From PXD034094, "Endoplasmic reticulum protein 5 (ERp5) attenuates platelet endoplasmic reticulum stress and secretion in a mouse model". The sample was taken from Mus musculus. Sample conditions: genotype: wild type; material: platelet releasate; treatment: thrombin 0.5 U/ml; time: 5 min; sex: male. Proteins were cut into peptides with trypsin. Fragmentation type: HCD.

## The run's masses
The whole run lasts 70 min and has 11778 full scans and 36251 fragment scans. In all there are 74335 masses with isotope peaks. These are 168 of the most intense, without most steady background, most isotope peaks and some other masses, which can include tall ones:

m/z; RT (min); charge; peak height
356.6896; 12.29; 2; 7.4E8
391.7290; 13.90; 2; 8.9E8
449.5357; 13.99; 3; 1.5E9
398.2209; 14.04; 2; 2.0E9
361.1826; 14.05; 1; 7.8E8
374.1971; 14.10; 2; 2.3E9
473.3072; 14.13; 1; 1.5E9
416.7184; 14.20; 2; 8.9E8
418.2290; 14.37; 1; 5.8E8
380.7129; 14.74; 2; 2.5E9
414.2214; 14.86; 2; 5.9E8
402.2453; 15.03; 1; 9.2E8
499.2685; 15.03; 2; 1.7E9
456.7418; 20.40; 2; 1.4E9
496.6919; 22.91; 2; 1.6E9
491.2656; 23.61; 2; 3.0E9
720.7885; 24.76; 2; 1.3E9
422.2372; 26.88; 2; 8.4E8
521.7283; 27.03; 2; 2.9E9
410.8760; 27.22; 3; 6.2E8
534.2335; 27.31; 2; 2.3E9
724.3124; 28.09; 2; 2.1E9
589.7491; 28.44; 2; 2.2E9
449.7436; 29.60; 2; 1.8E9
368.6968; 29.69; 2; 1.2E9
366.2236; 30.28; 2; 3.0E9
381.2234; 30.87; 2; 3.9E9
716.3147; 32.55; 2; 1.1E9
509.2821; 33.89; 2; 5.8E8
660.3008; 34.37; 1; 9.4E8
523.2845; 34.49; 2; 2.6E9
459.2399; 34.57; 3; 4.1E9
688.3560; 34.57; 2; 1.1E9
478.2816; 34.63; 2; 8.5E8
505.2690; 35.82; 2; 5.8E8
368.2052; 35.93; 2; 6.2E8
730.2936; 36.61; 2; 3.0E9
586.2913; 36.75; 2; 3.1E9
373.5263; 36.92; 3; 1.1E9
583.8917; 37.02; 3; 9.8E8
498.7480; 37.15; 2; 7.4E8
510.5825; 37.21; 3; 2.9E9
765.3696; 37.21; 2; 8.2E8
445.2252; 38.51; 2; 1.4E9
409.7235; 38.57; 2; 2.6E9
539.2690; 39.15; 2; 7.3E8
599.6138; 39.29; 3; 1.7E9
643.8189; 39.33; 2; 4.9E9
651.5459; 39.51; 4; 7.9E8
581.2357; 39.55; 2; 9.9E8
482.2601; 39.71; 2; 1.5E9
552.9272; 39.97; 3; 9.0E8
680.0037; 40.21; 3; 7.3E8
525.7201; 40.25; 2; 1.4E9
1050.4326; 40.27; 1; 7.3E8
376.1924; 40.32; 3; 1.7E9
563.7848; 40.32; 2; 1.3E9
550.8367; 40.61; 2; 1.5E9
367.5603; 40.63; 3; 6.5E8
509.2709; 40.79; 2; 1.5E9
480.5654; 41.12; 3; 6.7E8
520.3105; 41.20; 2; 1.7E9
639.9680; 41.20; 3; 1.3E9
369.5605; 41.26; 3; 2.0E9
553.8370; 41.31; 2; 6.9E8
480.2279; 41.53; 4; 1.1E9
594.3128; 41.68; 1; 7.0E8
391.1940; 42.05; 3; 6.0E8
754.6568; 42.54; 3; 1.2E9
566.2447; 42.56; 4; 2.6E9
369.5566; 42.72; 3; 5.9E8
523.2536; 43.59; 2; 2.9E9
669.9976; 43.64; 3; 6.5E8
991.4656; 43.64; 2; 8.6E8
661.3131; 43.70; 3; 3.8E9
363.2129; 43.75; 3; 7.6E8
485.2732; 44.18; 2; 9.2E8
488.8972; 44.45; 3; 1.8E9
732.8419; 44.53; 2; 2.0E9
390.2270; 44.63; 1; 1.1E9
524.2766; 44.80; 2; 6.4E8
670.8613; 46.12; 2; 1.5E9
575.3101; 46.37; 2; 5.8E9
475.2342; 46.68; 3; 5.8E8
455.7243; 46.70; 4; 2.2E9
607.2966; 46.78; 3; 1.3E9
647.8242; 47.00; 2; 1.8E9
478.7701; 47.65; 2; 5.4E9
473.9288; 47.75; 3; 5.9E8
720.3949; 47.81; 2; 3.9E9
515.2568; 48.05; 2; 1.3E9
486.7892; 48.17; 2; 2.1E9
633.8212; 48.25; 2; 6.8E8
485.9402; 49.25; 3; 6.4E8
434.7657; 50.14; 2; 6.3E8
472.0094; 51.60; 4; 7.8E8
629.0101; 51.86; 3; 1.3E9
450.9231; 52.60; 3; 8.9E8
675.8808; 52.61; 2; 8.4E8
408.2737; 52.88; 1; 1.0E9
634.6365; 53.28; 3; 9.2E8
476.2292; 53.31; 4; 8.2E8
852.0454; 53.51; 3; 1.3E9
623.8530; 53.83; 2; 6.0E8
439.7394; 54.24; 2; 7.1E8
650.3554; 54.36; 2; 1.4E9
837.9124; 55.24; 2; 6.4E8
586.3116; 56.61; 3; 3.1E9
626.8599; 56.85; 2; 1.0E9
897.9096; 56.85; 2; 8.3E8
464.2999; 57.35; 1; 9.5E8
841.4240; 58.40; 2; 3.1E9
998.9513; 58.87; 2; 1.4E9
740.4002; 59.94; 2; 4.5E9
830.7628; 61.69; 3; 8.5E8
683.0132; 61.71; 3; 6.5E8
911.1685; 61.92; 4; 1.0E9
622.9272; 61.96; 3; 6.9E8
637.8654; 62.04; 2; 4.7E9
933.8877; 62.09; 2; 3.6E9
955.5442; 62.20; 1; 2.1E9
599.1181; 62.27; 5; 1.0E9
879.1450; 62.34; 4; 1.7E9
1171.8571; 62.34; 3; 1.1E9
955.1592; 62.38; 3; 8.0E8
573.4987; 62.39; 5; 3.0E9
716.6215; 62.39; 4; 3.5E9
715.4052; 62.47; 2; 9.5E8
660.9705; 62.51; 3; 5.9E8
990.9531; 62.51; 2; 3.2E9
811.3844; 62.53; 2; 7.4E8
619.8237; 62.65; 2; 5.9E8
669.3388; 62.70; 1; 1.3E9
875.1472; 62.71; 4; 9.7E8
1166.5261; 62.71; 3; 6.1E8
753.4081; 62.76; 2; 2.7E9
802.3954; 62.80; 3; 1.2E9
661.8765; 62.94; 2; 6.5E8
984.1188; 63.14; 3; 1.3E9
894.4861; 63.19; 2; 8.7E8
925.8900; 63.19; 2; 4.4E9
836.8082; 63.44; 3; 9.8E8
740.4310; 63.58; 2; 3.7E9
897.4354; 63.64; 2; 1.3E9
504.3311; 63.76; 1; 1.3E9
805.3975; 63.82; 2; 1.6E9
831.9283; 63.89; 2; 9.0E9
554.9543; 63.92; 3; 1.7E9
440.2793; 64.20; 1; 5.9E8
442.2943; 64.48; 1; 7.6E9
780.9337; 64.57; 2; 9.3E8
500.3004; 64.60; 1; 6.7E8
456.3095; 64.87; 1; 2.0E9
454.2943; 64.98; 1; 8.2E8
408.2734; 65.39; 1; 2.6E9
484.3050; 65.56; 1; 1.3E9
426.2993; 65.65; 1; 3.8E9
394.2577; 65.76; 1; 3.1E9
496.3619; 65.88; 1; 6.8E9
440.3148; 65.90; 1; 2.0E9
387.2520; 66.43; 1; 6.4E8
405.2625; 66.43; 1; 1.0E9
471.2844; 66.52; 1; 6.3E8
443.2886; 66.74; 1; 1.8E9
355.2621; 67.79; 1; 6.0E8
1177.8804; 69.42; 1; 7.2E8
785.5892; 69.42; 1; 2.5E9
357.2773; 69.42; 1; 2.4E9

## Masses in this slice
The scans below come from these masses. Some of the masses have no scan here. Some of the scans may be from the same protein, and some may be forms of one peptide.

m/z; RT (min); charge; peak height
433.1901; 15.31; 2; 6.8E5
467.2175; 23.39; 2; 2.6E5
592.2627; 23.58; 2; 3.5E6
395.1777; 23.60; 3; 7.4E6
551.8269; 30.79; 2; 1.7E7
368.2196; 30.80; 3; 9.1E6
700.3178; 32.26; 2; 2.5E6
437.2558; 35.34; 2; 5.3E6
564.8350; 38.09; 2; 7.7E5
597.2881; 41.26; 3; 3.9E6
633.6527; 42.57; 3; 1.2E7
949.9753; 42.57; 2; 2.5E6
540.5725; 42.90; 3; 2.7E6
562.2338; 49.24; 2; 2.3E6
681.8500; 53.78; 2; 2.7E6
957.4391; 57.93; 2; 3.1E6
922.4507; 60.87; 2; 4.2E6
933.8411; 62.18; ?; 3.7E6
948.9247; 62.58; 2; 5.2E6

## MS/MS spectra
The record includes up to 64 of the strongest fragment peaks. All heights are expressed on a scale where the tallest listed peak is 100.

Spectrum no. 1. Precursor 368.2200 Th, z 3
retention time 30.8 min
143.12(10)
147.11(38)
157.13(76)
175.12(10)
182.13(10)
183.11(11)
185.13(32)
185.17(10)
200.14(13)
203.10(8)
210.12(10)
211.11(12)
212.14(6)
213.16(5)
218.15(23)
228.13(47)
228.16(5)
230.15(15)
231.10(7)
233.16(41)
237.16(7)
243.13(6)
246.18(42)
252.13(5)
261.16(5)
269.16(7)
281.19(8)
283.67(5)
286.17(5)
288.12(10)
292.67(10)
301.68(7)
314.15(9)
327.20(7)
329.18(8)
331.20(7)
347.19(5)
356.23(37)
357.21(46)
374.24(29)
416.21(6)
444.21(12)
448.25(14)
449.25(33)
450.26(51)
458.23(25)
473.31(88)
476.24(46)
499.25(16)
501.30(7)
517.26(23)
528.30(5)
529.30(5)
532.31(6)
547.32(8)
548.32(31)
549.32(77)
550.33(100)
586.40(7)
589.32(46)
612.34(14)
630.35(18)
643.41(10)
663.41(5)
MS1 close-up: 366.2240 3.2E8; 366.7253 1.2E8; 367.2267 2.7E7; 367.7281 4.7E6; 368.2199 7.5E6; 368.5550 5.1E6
Putative peptide: TKTEGLVQVK [99%]
Annotation: 147.11 [y1]; 246.18 [y2]; 374.24 [y3]; 473.31 [y4]; 237.16 [y4++]; 586.40 [y5]; 643.41 [y6]; 501.30 [y9++]; 230.15 [b2]; 331.20 [b3]; 517.26 [b5]; 630.35 [b6]; 356.23 [y3-H2O]; 357.21 [y3-NH3]; 212.14 [b2-H2O]; 499.25 [b5-H2O]; 612.34 [b6-H2O]; 288.12 [internal-TEG]; 327.20 [internal-VQV]

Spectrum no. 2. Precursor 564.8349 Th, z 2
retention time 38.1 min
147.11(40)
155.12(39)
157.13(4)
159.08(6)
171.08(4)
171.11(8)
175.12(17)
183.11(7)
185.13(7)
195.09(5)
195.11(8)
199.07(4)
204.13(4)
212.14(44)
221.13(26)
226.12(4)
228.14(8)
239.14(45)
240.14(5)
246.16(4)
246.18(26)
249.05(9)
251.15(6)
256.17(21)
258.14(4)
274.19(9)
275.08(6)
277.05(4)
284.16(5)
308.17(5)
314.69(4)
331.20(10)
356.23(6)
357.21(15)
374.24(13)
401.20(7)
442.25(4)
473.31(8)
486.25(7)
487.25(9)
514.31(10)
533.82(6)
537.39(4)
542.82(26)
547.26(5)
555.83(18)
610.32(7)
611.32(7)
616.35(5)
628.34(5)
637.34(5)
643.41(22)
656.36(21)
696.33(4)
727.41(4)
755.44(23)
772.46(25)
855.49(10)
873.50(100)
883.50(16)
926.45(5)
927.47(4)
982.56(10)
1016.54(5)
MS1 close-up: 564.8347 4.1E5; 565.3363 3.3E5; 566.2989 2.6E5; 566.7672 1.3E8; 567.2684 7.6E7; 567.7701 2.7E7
Against scan 1, this peptide measures about 26.02 Da heavier. The peaks in common include that scan's y1, y2, y3, y4 and y6. Moved by the same mass: scan 1's b2 to 256.17, b3 to 357.21, b6 to 656.36.
Putative peptide: [+26.0157]-TKTEGLVQVK [60%]
Annotation: 147.11 [y1]; 246.18 [y2]; 374.24 [y3]; 473.31 [y4]; 643.41 [y6]; 772.46 [y7]; 873.50 [y8]; 256.17 [b2]; 357.21 [b3]; 486.25 [b4]; 656.36 [b6]; 755.44 [b7]; 883.50 [b8]; 442.25 [b8++]; 982.56 [b9]; 356.23 [y3-H2O]; 855.49 [y8-H2O]; 239.14 [b2-NH3]; 555.83 [precursor-H2O++]; 171.11 [internal-GL]; 228.14 [internal-VQ]; 401.20 [internal-TEGL]

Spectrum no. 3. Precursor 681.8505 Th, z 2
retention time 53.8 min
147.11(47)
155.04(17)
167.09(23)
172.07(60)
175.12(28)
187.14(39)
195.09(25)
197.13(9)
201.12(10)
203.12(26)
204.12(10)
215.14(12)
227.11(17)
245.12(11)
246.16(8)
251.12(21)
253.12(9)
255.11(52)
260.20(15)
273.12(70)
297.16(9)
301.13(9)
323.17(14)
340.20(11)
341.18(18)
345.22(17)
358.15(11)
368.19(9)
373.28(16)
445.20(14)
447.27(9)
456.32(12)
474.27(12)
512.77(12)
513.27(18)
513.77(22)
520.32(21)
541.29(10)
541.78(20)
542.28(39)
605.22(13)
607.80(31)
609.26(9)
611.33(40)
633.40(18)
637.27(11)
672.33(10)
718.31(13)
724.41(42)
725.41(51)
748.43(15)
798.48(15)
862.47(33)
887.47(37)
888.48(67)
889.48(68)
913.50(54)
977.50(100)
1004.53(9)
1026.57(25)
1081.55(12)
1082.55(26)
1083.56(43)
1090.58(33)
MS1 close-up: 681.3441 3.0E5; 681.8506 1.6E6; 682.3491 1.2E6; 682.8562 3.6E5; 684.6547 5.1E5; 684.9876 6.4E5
Putative peptide: not identified

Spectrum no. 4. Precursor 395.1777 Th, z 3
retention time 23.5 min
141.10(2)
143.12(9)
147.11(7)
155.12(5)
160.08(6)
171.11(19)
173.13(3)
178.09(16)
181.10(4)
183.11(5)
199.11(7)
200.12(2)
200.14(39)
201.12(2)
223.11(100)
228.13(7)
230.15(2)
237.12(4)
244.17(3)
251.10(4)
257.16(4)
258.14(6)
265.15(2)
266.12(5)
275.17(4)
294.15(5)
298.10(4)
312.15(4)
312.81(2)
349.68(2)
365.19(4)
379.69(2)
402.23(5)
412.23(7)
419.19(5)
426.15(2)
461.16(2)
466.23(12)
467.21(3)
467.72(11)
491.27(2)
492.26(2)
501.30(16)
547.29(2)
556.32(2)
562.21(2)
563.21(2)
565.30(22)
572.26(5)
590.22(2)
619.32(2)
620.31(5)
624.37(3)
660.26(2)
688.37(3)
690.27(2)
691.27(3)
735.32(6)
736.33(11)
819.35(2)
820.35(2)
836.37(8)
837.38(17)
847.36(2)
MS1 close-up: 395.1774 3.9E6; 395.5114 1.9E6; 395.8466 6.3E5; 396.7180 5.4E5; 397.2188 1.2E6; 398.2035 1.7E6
Putative peptide: SYPTYC[+57.0215]HQK [99%]
Annotation: 147.11 [y1]; 275.17 [y2]; 412.23 [y3]; 572.26 [y4]; 735.32 [y5]; 836.37 [y6]; 467.21 [y7++]; 251.10 [b2]; 257.16 [y2-H2O]; 258.14 [y2-NH3]; 223.11 [a2]; 426.15 [internal-C[+57.0215]HQ]; 461.16 [internal-YC[+57.0215]H]; 562.21 [internal-TYC[+57.0215]H]

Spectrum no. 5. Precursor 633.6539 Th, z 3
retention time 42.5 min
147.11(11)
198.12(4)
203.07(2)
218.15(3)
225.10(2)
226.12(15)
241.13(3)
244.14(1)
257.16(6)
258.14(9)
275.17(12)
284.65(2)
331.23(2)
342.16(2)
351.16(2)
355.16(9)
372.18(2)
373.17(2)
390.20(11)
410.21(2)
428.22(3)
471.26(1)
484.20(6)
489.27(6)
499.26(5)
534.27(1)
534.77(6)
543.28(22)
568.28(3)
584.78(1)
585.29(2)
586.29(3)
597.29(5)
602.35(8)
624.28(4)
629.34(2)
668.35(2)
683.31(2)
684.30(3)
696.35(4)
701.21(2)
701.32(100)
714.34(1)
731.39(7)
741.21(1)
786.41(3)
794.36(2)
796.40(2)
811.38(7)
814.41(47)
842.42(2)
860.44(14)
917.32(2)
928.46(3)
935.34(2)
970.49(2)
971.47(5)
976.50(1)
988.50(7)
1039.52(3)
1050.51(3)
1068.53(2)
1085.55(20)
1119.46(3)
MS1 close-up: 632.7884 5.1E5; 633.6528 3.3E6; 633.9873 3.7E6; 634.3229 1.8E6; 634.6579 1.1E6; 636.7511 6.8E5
Putative peptide: RSPSASDLPQEELVDQK [99%]
Annotation: 147.11 [y1]; 275.17 [y2]; 390.20 [y3]; 489.27 [y4]; 602.35 [y5]; 731.39 [y6]; 860.44 [y7]; 988.50 [y8]; 1085.55 [y9]; 543.28 [y9++]; 244.14 [b2]; 428.22 [b4]; 499.26 [b5]; 586.29 [b6]; 701.32 [b7]; 351.16 [b7++]; 814.41 [b8]; 1039.52 [b10]; 584.78 [b11++]; 257.16 [y2-H2O]; 258.14 [y2-NH3]; 373.17 [y3-NH3]; 471.26 [y4-H2O]; 842.42 [y7-H2O]; 970.49 [y8-H2O]; 971.47 [y8-NH3]; 534.27 [y9-H2O++]; 534.77 [y9-NH3++]; 410.21 [b4-H2O]; 241.13 [b5-H2O++]; 568.28 [b6-H2O]; 284.65 [b6-H2O++]; 683.31 [b7-H2O]; 684.30 [b7-NH3]; 342.16 [b7-H2O++]; 796.40 [b8-H2O]; 786.41 [a8]; 198.12 [internal-PQ-CO]; 203.07 [internal-SD]; 226.12 [internal-PQ]; 355.16 [internal-PQE]; 484.20 [internal-PQEE]; 597.29 [internal-PQEEL]; 696.35 [internal-PQEELV]; 585.29 [b11++ 13C]

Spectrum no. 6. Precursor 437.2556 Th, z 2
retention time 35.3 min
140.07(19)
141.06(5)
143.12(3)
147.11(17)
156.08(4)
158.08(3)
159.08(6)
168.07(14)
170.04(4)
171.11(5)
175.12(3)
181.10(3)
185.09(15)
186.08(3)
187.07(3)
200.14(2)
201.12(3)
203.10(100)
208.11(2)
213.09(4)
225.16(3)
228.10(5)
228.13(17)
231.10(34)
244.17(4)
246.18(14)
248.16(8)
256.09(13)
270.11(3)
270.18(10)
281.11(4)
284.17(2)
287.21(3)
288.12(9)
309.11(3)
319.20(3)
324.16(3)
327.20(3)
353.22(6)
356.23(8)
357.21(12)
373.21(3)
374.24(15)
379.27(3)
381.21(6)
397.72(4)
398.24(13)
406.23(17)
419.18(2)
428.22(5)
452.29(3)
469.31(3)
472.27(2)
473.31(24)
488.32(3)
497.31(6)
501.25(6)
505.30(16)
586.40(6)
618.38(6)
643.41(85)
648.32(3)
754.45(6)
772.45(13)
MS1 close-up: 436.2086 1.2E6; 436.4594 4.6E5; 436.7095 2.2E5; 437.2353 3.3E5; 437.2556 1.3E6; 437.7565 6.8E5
Relative to scan 1, this peptide measures about 229.14 Da lighter. The peaks in common include scan 1's y1, y2, y3, y4, y5 and y6. Moved by the same mass: that scan's b5 to 288.12 (b3 here).
Putative peptide: TEGLVQVK [99%]
Annotation: 147.11 [y1]; 246.18 [y2]; 374.24 [y3]; 473.31 [y4]; 586.40 [y5]; 643.41 [y6]; 772.45 [y7]; 231.10 [b2]; 288.12 [b3]; 356.23 [y3-H2O]; 357.21 [y3-NH3]; 754.45 [y7-H2O]; 213.09 [b2-H2O]; 270.11 [b3-H2O]; 203.10 [a2]; 143.12 [internal-GL-CO]; 159.08 [internal-EG-CO]; 171.11 [internal-GL]; 187.07 [internal-EG]; 200.14 [internal-VQ-CO]; 228.13 [internal-VQ]; 270.18 [internal-GLV]; 327.20 [internal-VQV]; 398.24 [internal-GLVQ]

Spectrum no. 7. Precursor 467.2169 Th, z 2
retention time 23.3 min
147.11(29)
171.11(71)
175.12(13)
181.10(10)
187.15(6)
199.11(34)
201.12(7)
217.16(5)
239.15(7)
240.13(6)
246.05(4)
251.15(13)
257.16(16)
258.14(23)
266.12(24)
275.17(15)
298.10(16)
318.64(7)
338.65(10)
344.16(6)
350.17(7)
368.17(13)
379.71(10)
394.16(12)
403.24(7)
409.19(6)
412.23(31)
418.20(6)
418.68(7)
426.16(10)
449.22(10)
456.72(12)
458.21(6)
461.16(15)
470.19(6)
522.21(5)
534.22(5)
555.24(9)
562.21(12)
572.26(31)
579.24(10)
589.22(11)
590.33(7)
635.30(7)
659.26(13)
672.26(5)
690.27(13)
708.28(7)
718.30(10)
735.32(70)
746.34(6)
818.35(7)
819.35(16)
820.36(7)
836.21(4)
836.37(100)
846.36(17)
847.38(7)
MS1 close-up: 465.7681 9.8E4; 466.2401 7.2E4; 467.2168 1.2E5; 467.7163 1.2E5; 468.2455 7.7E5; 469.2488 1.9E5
Compared with scan 4, this peptide measures about 250.09 Da lighter. The peaks in common include scan 4's y1, y2, y3, y4, y5 and y6.
Putative peptide: PTYC[+57.0215]HQK [99%]
Annotation: 147.11 [y1]; 275.17 [y2]; 412.23 [y3]; 572.26 [y4]; 735.32 [y5]; 368.17 [y5++]; 836.37 [y6]; 418.68 [y6++]; 199.11 [b2]; 522.21 [b4]; 659.26 [b5]; 394.16 [b6++]; 257.16 [y2-H2O]; 258.14 [y2-NH3]; 555.24 [y4-NH3]; 718.30 [y5-NH3]; 818.35 [y6-H2O]; 819.35 [y6-NH3]; 181.10 [b2-H2O]; 344.16 [b3-H2O]; 171.11 [a2]; 458.21 [precursor-H2O++]; 266.12 [internal-HQ]; 298.10 [internal-C[+57.0215]H]; 426.16 [internal-C[+57.0215]HQ]; 461.16 [internal-YC[+57.0215]H]; 562.21 [internal-TYC[+57.0215]H]; 589.22 [internal-YC[+57.0215]HQ]

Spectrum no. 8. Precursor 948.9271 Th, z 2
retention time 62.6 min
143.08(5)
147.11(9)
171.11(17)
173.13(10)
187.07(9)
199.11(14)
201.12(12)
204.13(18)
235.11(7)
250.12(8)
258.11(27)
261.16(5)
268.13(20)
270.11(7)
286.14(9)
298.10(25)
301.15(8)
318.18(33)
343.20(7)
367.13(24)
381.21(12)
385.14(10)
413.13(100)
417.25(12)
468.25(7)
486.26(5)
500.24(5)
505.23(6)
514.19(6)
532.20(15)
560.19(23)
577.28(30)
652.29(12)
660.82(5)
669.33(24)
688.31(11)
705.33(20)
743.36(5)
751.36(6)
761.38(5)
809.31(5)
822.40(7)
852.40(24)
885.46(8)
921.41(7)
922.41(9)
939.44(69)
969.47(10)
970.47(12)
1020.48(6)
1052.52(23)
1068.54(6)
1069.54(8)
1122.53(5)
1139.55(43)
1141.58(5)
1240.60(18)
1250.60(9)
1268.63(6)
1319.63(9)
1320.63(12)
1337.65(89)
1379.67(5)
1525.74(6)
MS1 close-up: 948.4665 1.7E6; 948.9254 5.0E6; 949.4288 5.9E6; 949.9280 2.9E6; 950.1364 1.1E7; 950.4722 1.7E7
Putative peptide: [-17.0265]-QDADFPTSLSFQC[+57.0215]VNGK [99%]
Annotation: 147.11 [y1]; 204.13 [y2]; 318.18 [y3]; 417.25 [y4]; 577.28 [y5]; 705.33 [y6]; 852.40 [y7]; 939.44 [y8]; 1052.52 [y9]; 1139.55 [y10]; 1240.60 [y11]; 1337.65 [y12]; 669.33 [y12++]; 298.10 [b3]; 413.13 [b4]; 301.15 [y3-NH3]; 688.31 [y6-NH3]; 922.41 [y8-NH3]; 1122.53 [y10-NH3]; 1319.63 [y12-H2O]; 1320.63 [y12-NH3]; 660.82 [y12-NH3++]; 270.11 [a3]; 385.14 [a4]; 171.11 [internal-PT-CO]; 173.13 [internal-SL-CO]; 187.07 [internal-DA]; 199.11 [internal-PT]; 201.12 [internal-SL]; 235.11 [internal-SF]; 268.13 [internal-PTS-H2O]; 286.14 [internal-PTS]

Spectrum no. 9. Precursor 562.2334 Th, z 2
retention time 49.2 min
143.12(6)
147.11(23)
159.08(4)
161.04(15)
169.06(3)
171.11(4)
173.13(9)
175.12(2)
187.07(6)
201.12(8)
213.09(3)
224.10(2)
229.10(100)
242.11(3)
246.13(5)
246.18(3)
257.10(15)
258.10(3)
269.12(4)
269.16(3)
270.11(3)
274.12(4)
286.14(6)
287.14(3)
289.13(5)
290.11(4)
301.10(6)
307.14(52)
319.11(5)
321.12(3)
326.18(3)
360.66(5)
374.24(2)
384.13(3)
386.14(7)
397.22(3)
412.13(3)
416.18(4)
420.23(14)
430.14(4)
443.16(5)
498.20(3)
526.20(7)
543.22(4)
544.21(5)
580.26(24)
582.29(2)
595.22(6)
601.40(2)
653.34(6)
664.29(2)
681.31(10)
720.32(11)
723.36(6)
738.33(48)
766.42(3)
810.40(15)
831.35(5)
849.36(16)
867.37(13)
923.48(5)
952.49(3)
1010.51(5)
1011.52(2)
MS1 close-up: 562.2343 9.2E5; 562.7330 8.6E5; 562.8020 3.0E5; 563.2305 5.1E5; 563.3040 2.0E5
Putative peptide: C[+39.9949]IEGTC[+57.0215]IC[+57.0215]K [75%]
Annotation: 147.11 [y1]; 307.14 [y2]; 420.23 [y3]; 580.26 [y4]; 681.31 [y5]; 738.33 [y6]; 867.37 [y7]; 257.10 [b2]; 386.14 [b3]; 443.16 [b4]; 544.21 [b5]; 289.13 [y2-H2O]; 290.11 [y2-NH3]; 720.32 [y6-H2O]; 360.66 [y6-H2O++]; 849.36 [y7-H2O]; 526.20 [b5-H2O]; 229.10 [a2]; 159.08 [internal-GT]; 169.06 [internal-EG-H2O]; 187.07 [internal-EG]; 301.10 [internal-GTC[+57.0215]-H2O]; 319.11 [internal-GTC[+57.0215]]

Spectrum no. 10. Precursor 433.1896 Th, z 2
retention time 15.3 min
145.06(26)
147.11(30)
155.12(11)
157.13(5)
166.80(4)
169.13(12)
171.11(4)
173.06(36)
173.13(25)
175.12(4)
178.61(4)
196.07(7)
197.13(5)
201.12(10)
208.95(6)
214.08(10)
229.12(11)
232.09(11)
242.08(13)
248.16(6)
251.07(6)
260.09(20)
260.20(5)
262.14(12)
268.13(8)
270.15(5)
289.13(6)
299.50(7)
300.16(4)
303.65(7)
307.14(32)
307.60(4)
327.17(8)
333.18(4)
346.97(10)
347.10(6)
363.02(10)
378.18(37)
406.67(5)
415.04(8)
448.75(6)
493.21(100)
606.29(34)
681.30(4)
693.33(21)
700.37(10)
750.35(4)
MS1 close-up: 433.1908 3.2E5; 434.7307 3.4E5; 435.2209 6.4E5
Putative peptide: DGSIDAC[+57.0215]K [99%]
Annotation: 147.11 [y1]; 307.14 [y2]; 378.18 [y3]; 493.21 [y4]; 606.29 [y5]; 303.65 [y5++]; 693.33 [y6]; 173.06 [b2]; 260.09 [b3]; 289.13 [y2-H2O]; 242.08 [b3-H2O]; 145.06 [a2]; 232.09 [a3]; 173.13 [internal-SI-CO]; 201.12 [internal-SI]; 229.12 [internal-ID]; 347.10 [internal-DAC[+57.0215]]

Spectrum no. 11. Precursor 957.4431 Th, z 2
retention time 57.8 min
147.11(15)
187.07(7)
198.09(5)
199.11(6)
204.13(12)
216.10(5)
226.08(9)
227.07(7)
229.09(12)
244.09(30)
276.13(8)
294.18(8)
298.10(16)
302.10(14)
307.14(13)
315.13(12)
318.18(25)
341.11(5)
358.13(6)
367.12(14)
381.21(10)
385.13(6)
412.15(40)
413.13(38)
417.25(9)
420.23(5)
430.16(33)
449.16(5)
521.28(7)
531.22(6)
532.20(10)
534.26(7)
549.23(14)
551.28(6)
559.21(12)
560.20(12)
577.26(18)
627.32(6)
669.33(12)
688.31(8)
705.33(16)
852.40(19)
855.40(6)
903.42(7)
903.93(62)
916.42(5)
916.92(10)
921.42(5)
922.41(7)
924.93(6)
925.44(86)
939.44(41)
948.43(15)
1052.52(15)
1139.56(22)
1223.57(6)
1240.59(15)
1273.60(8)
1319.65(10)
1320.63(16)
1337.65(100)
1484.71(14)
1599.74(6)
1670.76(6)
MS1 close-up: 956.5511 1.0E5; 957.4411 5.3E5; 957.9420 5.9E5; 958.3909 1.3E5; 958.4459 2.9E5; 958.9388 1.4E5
Relative to scan 8, the neutral mass is about 17.03 Da heavier. Shared peaks include that scan's y6, y7, y8, y9, y10, y11, y12 and y12++. Shifted by that mass: scan 8's b3 to 315.13, b4 to 430.16.
Putative peptide: QDADFPTSLSFQC[+57.0215]VNGK [90%]
Annotation: 147.11 [y1]; 204.13 [y2]; 318.18 [y3]; 417.25 [y4]; 705.33 [y6]; 852.40 [y7]; 939.44 [y8]; 1052.52 [y9]; 1139.56 [y10]; 1240.59 [y11]; 1337.65 [y12]; 669.33 [y12++]; 1484.71 [y13]; 1599.74 [y14]; 1670.76 [y15]; 244.09 [b2]; 315.13 [b3]; 430.16 [b4]; 688.31 [y6-NH3]; 921.42 [y8-H2O]; 922.41 [y8-NH3]; 1223.57 [y11-NH3]; 1319.65 [y12-H2O]; 1320.63 [y12-NH3]; 226.08 [b2-H2O]; 227.07 [b2-NH3]; 298.10 [b3-NH3]; 412.15 [b4-H2O]; 413.13 [b4-NH3]; 559.21 [b5-H2O]; 560.20 [b5-NH3]; 216.10 [a2]; 948.43 [precursor-H2O++]; 187.07 [internal-DA]; 199.11 [internal-PT]; 276.13 [internal-FQ]; 302.10 [internal-DAD]; 449.16 [internal-DADF]

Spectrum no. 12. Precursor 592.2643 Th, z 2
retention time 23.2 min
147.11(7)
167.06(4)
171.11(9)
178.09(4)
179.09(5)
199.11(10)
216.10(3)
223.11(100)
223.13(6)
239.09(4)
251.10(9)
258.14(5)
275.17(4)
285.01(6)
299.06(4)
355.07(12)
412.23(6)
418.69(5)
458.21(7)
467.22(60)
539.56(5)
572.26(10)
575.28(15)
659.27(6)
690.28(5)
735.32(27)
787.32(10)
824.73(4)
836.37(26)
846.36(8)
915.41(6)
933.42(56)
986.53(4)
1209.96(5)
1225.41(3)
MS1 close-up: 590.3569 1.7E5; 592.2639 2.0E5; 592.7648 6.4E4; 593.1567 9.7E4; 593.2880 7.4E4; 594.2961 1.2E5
The same neutral mass as scan 4, in a different charge state and at about the same time. The peaks in common include scan 4's b2, y1, y2, y3, y4, y5, y6 and y7++.
Putative peptide: SYPTYC[+57.0215]HQK [99%]
Annotation: 147.11 [y1]; 275.17 [y2]; 412.23 [y3]; 572.26 [y4]; 735.32 [y5]; 836.37 [y6]; 418.69 [y6++]; 933.42 [y7]; 467.22 [y7++]; 251.10 [b2]; 258.14 [y2-NH3]; 915.41 [y7-H2O]; 458.21 [y7-H2O++]; 223.11 [a2]; 171.11 [internal-PT-CO]; 199.11 [internal-PT]; 787.32 [internal-PTYC[+57.0215]HQ]

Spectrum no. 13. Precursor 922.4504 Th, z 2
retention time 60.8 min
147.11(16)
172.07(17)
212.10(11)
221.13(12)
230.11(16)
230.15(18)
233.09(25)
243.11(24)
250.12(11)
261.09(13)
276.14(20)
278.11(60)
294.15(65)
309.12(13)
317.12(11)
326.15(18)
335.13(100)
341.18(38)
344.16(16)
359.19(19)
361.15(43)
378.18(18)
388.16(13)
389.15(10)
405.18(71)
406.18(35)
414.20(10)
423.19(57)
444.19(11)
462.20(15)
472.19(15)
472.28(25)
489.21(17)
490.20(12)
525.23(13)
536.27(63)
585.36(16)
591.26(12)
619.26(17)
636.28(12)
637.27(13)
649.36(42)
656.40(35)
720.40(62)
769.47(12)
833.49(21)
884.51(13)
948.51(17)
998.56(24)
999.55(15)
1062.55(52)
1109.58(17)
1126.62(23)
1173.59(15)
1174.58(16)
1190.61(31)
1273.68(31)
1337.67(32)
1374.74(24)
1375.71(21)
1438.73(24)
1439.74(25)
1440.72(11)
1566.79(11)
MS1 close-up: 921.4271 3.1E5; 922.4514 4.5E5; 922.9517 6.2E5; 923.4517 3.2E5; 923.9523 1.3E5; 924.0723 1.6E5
Putative peptide: YNGATFQNDIALIEM[+15.9949]K [99%]
Annotation: 147.11 [y1]; 294.15 [y2]; 423.19 [y3]; 536.27 [y4]; 649.36 [y5]; 720.40 [y6]; 833.49 [y7]; 948.51 [y8]; 1062.55 [y9]; 1190.61 [y10]; 1337.67 [y11]; 1438.73 [y12]; 1566.79 [y14]; 278.11 [b2]; 335.13 [b3]; 406.18 [b4]; 230.15 [y2-CH4SO]; 276.14 [y2-H2O]; 359.19 [y3-CH4SO]; 405.18 [y3-H2O]; 472.28 [y4-CH4SO]; 585.36 [y5-CH4SO]; 656.40 [y6-CH4SO]; 884.51 [y8-CH4SO]; 998.56 [y9-CH4SO]; 1126.62 [y10-CH4SO]; 1173.59 [y10-NH3]; 1273.68 [y11-CH4SO]; 261.09 [b2-NH3]; 317.12 [b3-H2O]; 388.16 [b4-H2O]; 389.15 [b4-NH3]; 489.21 [b5-H2O]; 636.28 [b6-H2O]; 637.27 [b6-NH3]; 250.12 [a2]; 378.18 [a4]; 172.07 [internal-NG]; 212.10 [internal-GAT-H2O]; 230.11 [internal-GAT]; 243.11 [internal-QN]; 344.16 [internal-NGAT]; 414.20 [internal-NDIA]; 1439.74 [y12 13C]

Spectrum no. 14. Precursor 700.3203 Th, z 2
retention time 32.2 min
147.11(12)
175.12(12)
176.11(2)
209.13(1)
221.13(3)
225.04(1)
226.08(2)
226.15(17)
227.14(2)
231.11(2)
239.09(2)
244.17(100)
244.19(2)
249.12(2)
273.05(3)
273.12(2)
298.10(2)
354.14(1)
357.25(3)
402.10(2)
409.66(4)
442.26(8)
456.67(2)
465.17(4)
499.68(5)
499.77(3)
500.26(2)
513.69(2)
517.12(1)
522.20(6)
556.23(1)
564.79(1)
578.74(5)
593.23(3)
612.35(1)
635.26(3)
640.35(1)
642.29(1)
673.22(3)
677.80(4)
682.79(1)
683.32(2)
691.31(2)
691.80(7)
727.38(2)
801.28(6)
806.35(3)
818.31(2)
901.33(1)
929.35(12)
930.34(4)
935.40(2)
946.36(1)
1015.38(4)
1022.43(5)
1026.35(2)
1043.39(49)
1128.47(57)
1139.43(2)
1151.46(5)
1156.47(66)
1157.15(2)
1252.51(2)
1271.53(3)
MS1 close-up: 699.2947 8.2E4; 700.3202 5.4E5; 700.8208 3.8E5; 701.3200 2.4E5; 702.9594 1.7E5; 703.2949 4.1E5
Putative peptide: C[+39.9949]EEDRQQNIPK [40%]
Annotation: 147.11 [y1]; 244.17 [y2]; 357.25 [y3]; 442.26 [y7++]; 499.77 [y8++]; 273.05 [b2]; 402.10 [b3]; 673.22 [b5]; 801.28 [b6]; 929.35 [b7]; 465.17 [b7++]; 1043.39 [b8]; 522.20 [b8++]; 1156.47 [b9]; 578.74 [b9++]; 226.15 [y2-H2O]; 227.14 [y2-NH3]; 456.67 [b7-NH3++]; 1026.35 [b8-NH3]; 513.69 [b8-NH3++]; 1139.43 [b9-NH3]; 1015.38 [a8]; 1128.47 [a9]; 691.31 [precursor-H2O++]; 691.80 [precursor-NH3++]

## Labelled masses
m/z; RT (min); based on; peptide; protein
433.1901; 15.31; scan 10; DGSIDAC[+57.0215]K; Cfi
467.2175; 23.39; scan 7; PTYC[+57.0215]HQK; Cfi
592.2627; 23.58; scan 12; SYPTYC[+57.0215]HQK; Cfi
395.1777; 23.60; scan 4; SYPTYC[+57.0215]HQK; Cfi
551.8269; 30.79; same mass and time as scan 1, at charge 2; TKTEGLVQVK; Cfi
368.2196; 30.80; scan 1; TKTEGLVQVK; Cfi
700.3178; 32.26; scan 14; C[+39.9949]EEDRQQNIPK (only a guess); Cfi, if the peptide is right
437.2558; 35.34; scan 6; TEGLVQVK; Cfi
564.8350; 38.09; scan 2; [+26.0157]-TKTEGLVQVK (uncertain); Cfi, if the peptide is right
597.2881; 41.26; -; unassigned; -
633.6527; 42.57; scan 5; RSPSASDLPQEELVDQK; Cfi
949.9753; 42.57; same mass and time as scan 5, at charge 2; RSPSASDLPQEELVDQK; Cfi
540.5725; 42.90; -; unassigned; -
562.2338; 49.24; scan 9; C[+39.9949]IEGTC[+57.0215]IC[+57.0215]K (uncertain); Cfi, if the peptide is right
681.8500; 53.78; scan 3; unassigned; -
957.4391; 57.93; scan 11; QDADFPTSLSFQC[+57.0215]VNGK; Cfi
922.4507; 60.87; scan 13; YNGATFQNDIALIEM[+15.9949]K; Cfi
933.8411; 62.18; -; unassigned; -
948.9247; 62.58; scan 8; [-17.0265]-QDADFPTSLSFQC[+57.0215]VNGK; Cfi

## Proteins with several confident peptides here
- Scans 1, 4, 5, 6, 7, 8, 10, 11, 12 and 13: 8 peptides of Complement factor I (Cfi, Q61129). These scans cover residues 19-35, 84-92, 124-133, 222-238, 441-456 and 535-542 of its 603 residues. Scans 2, 9 and 14 may belong here too.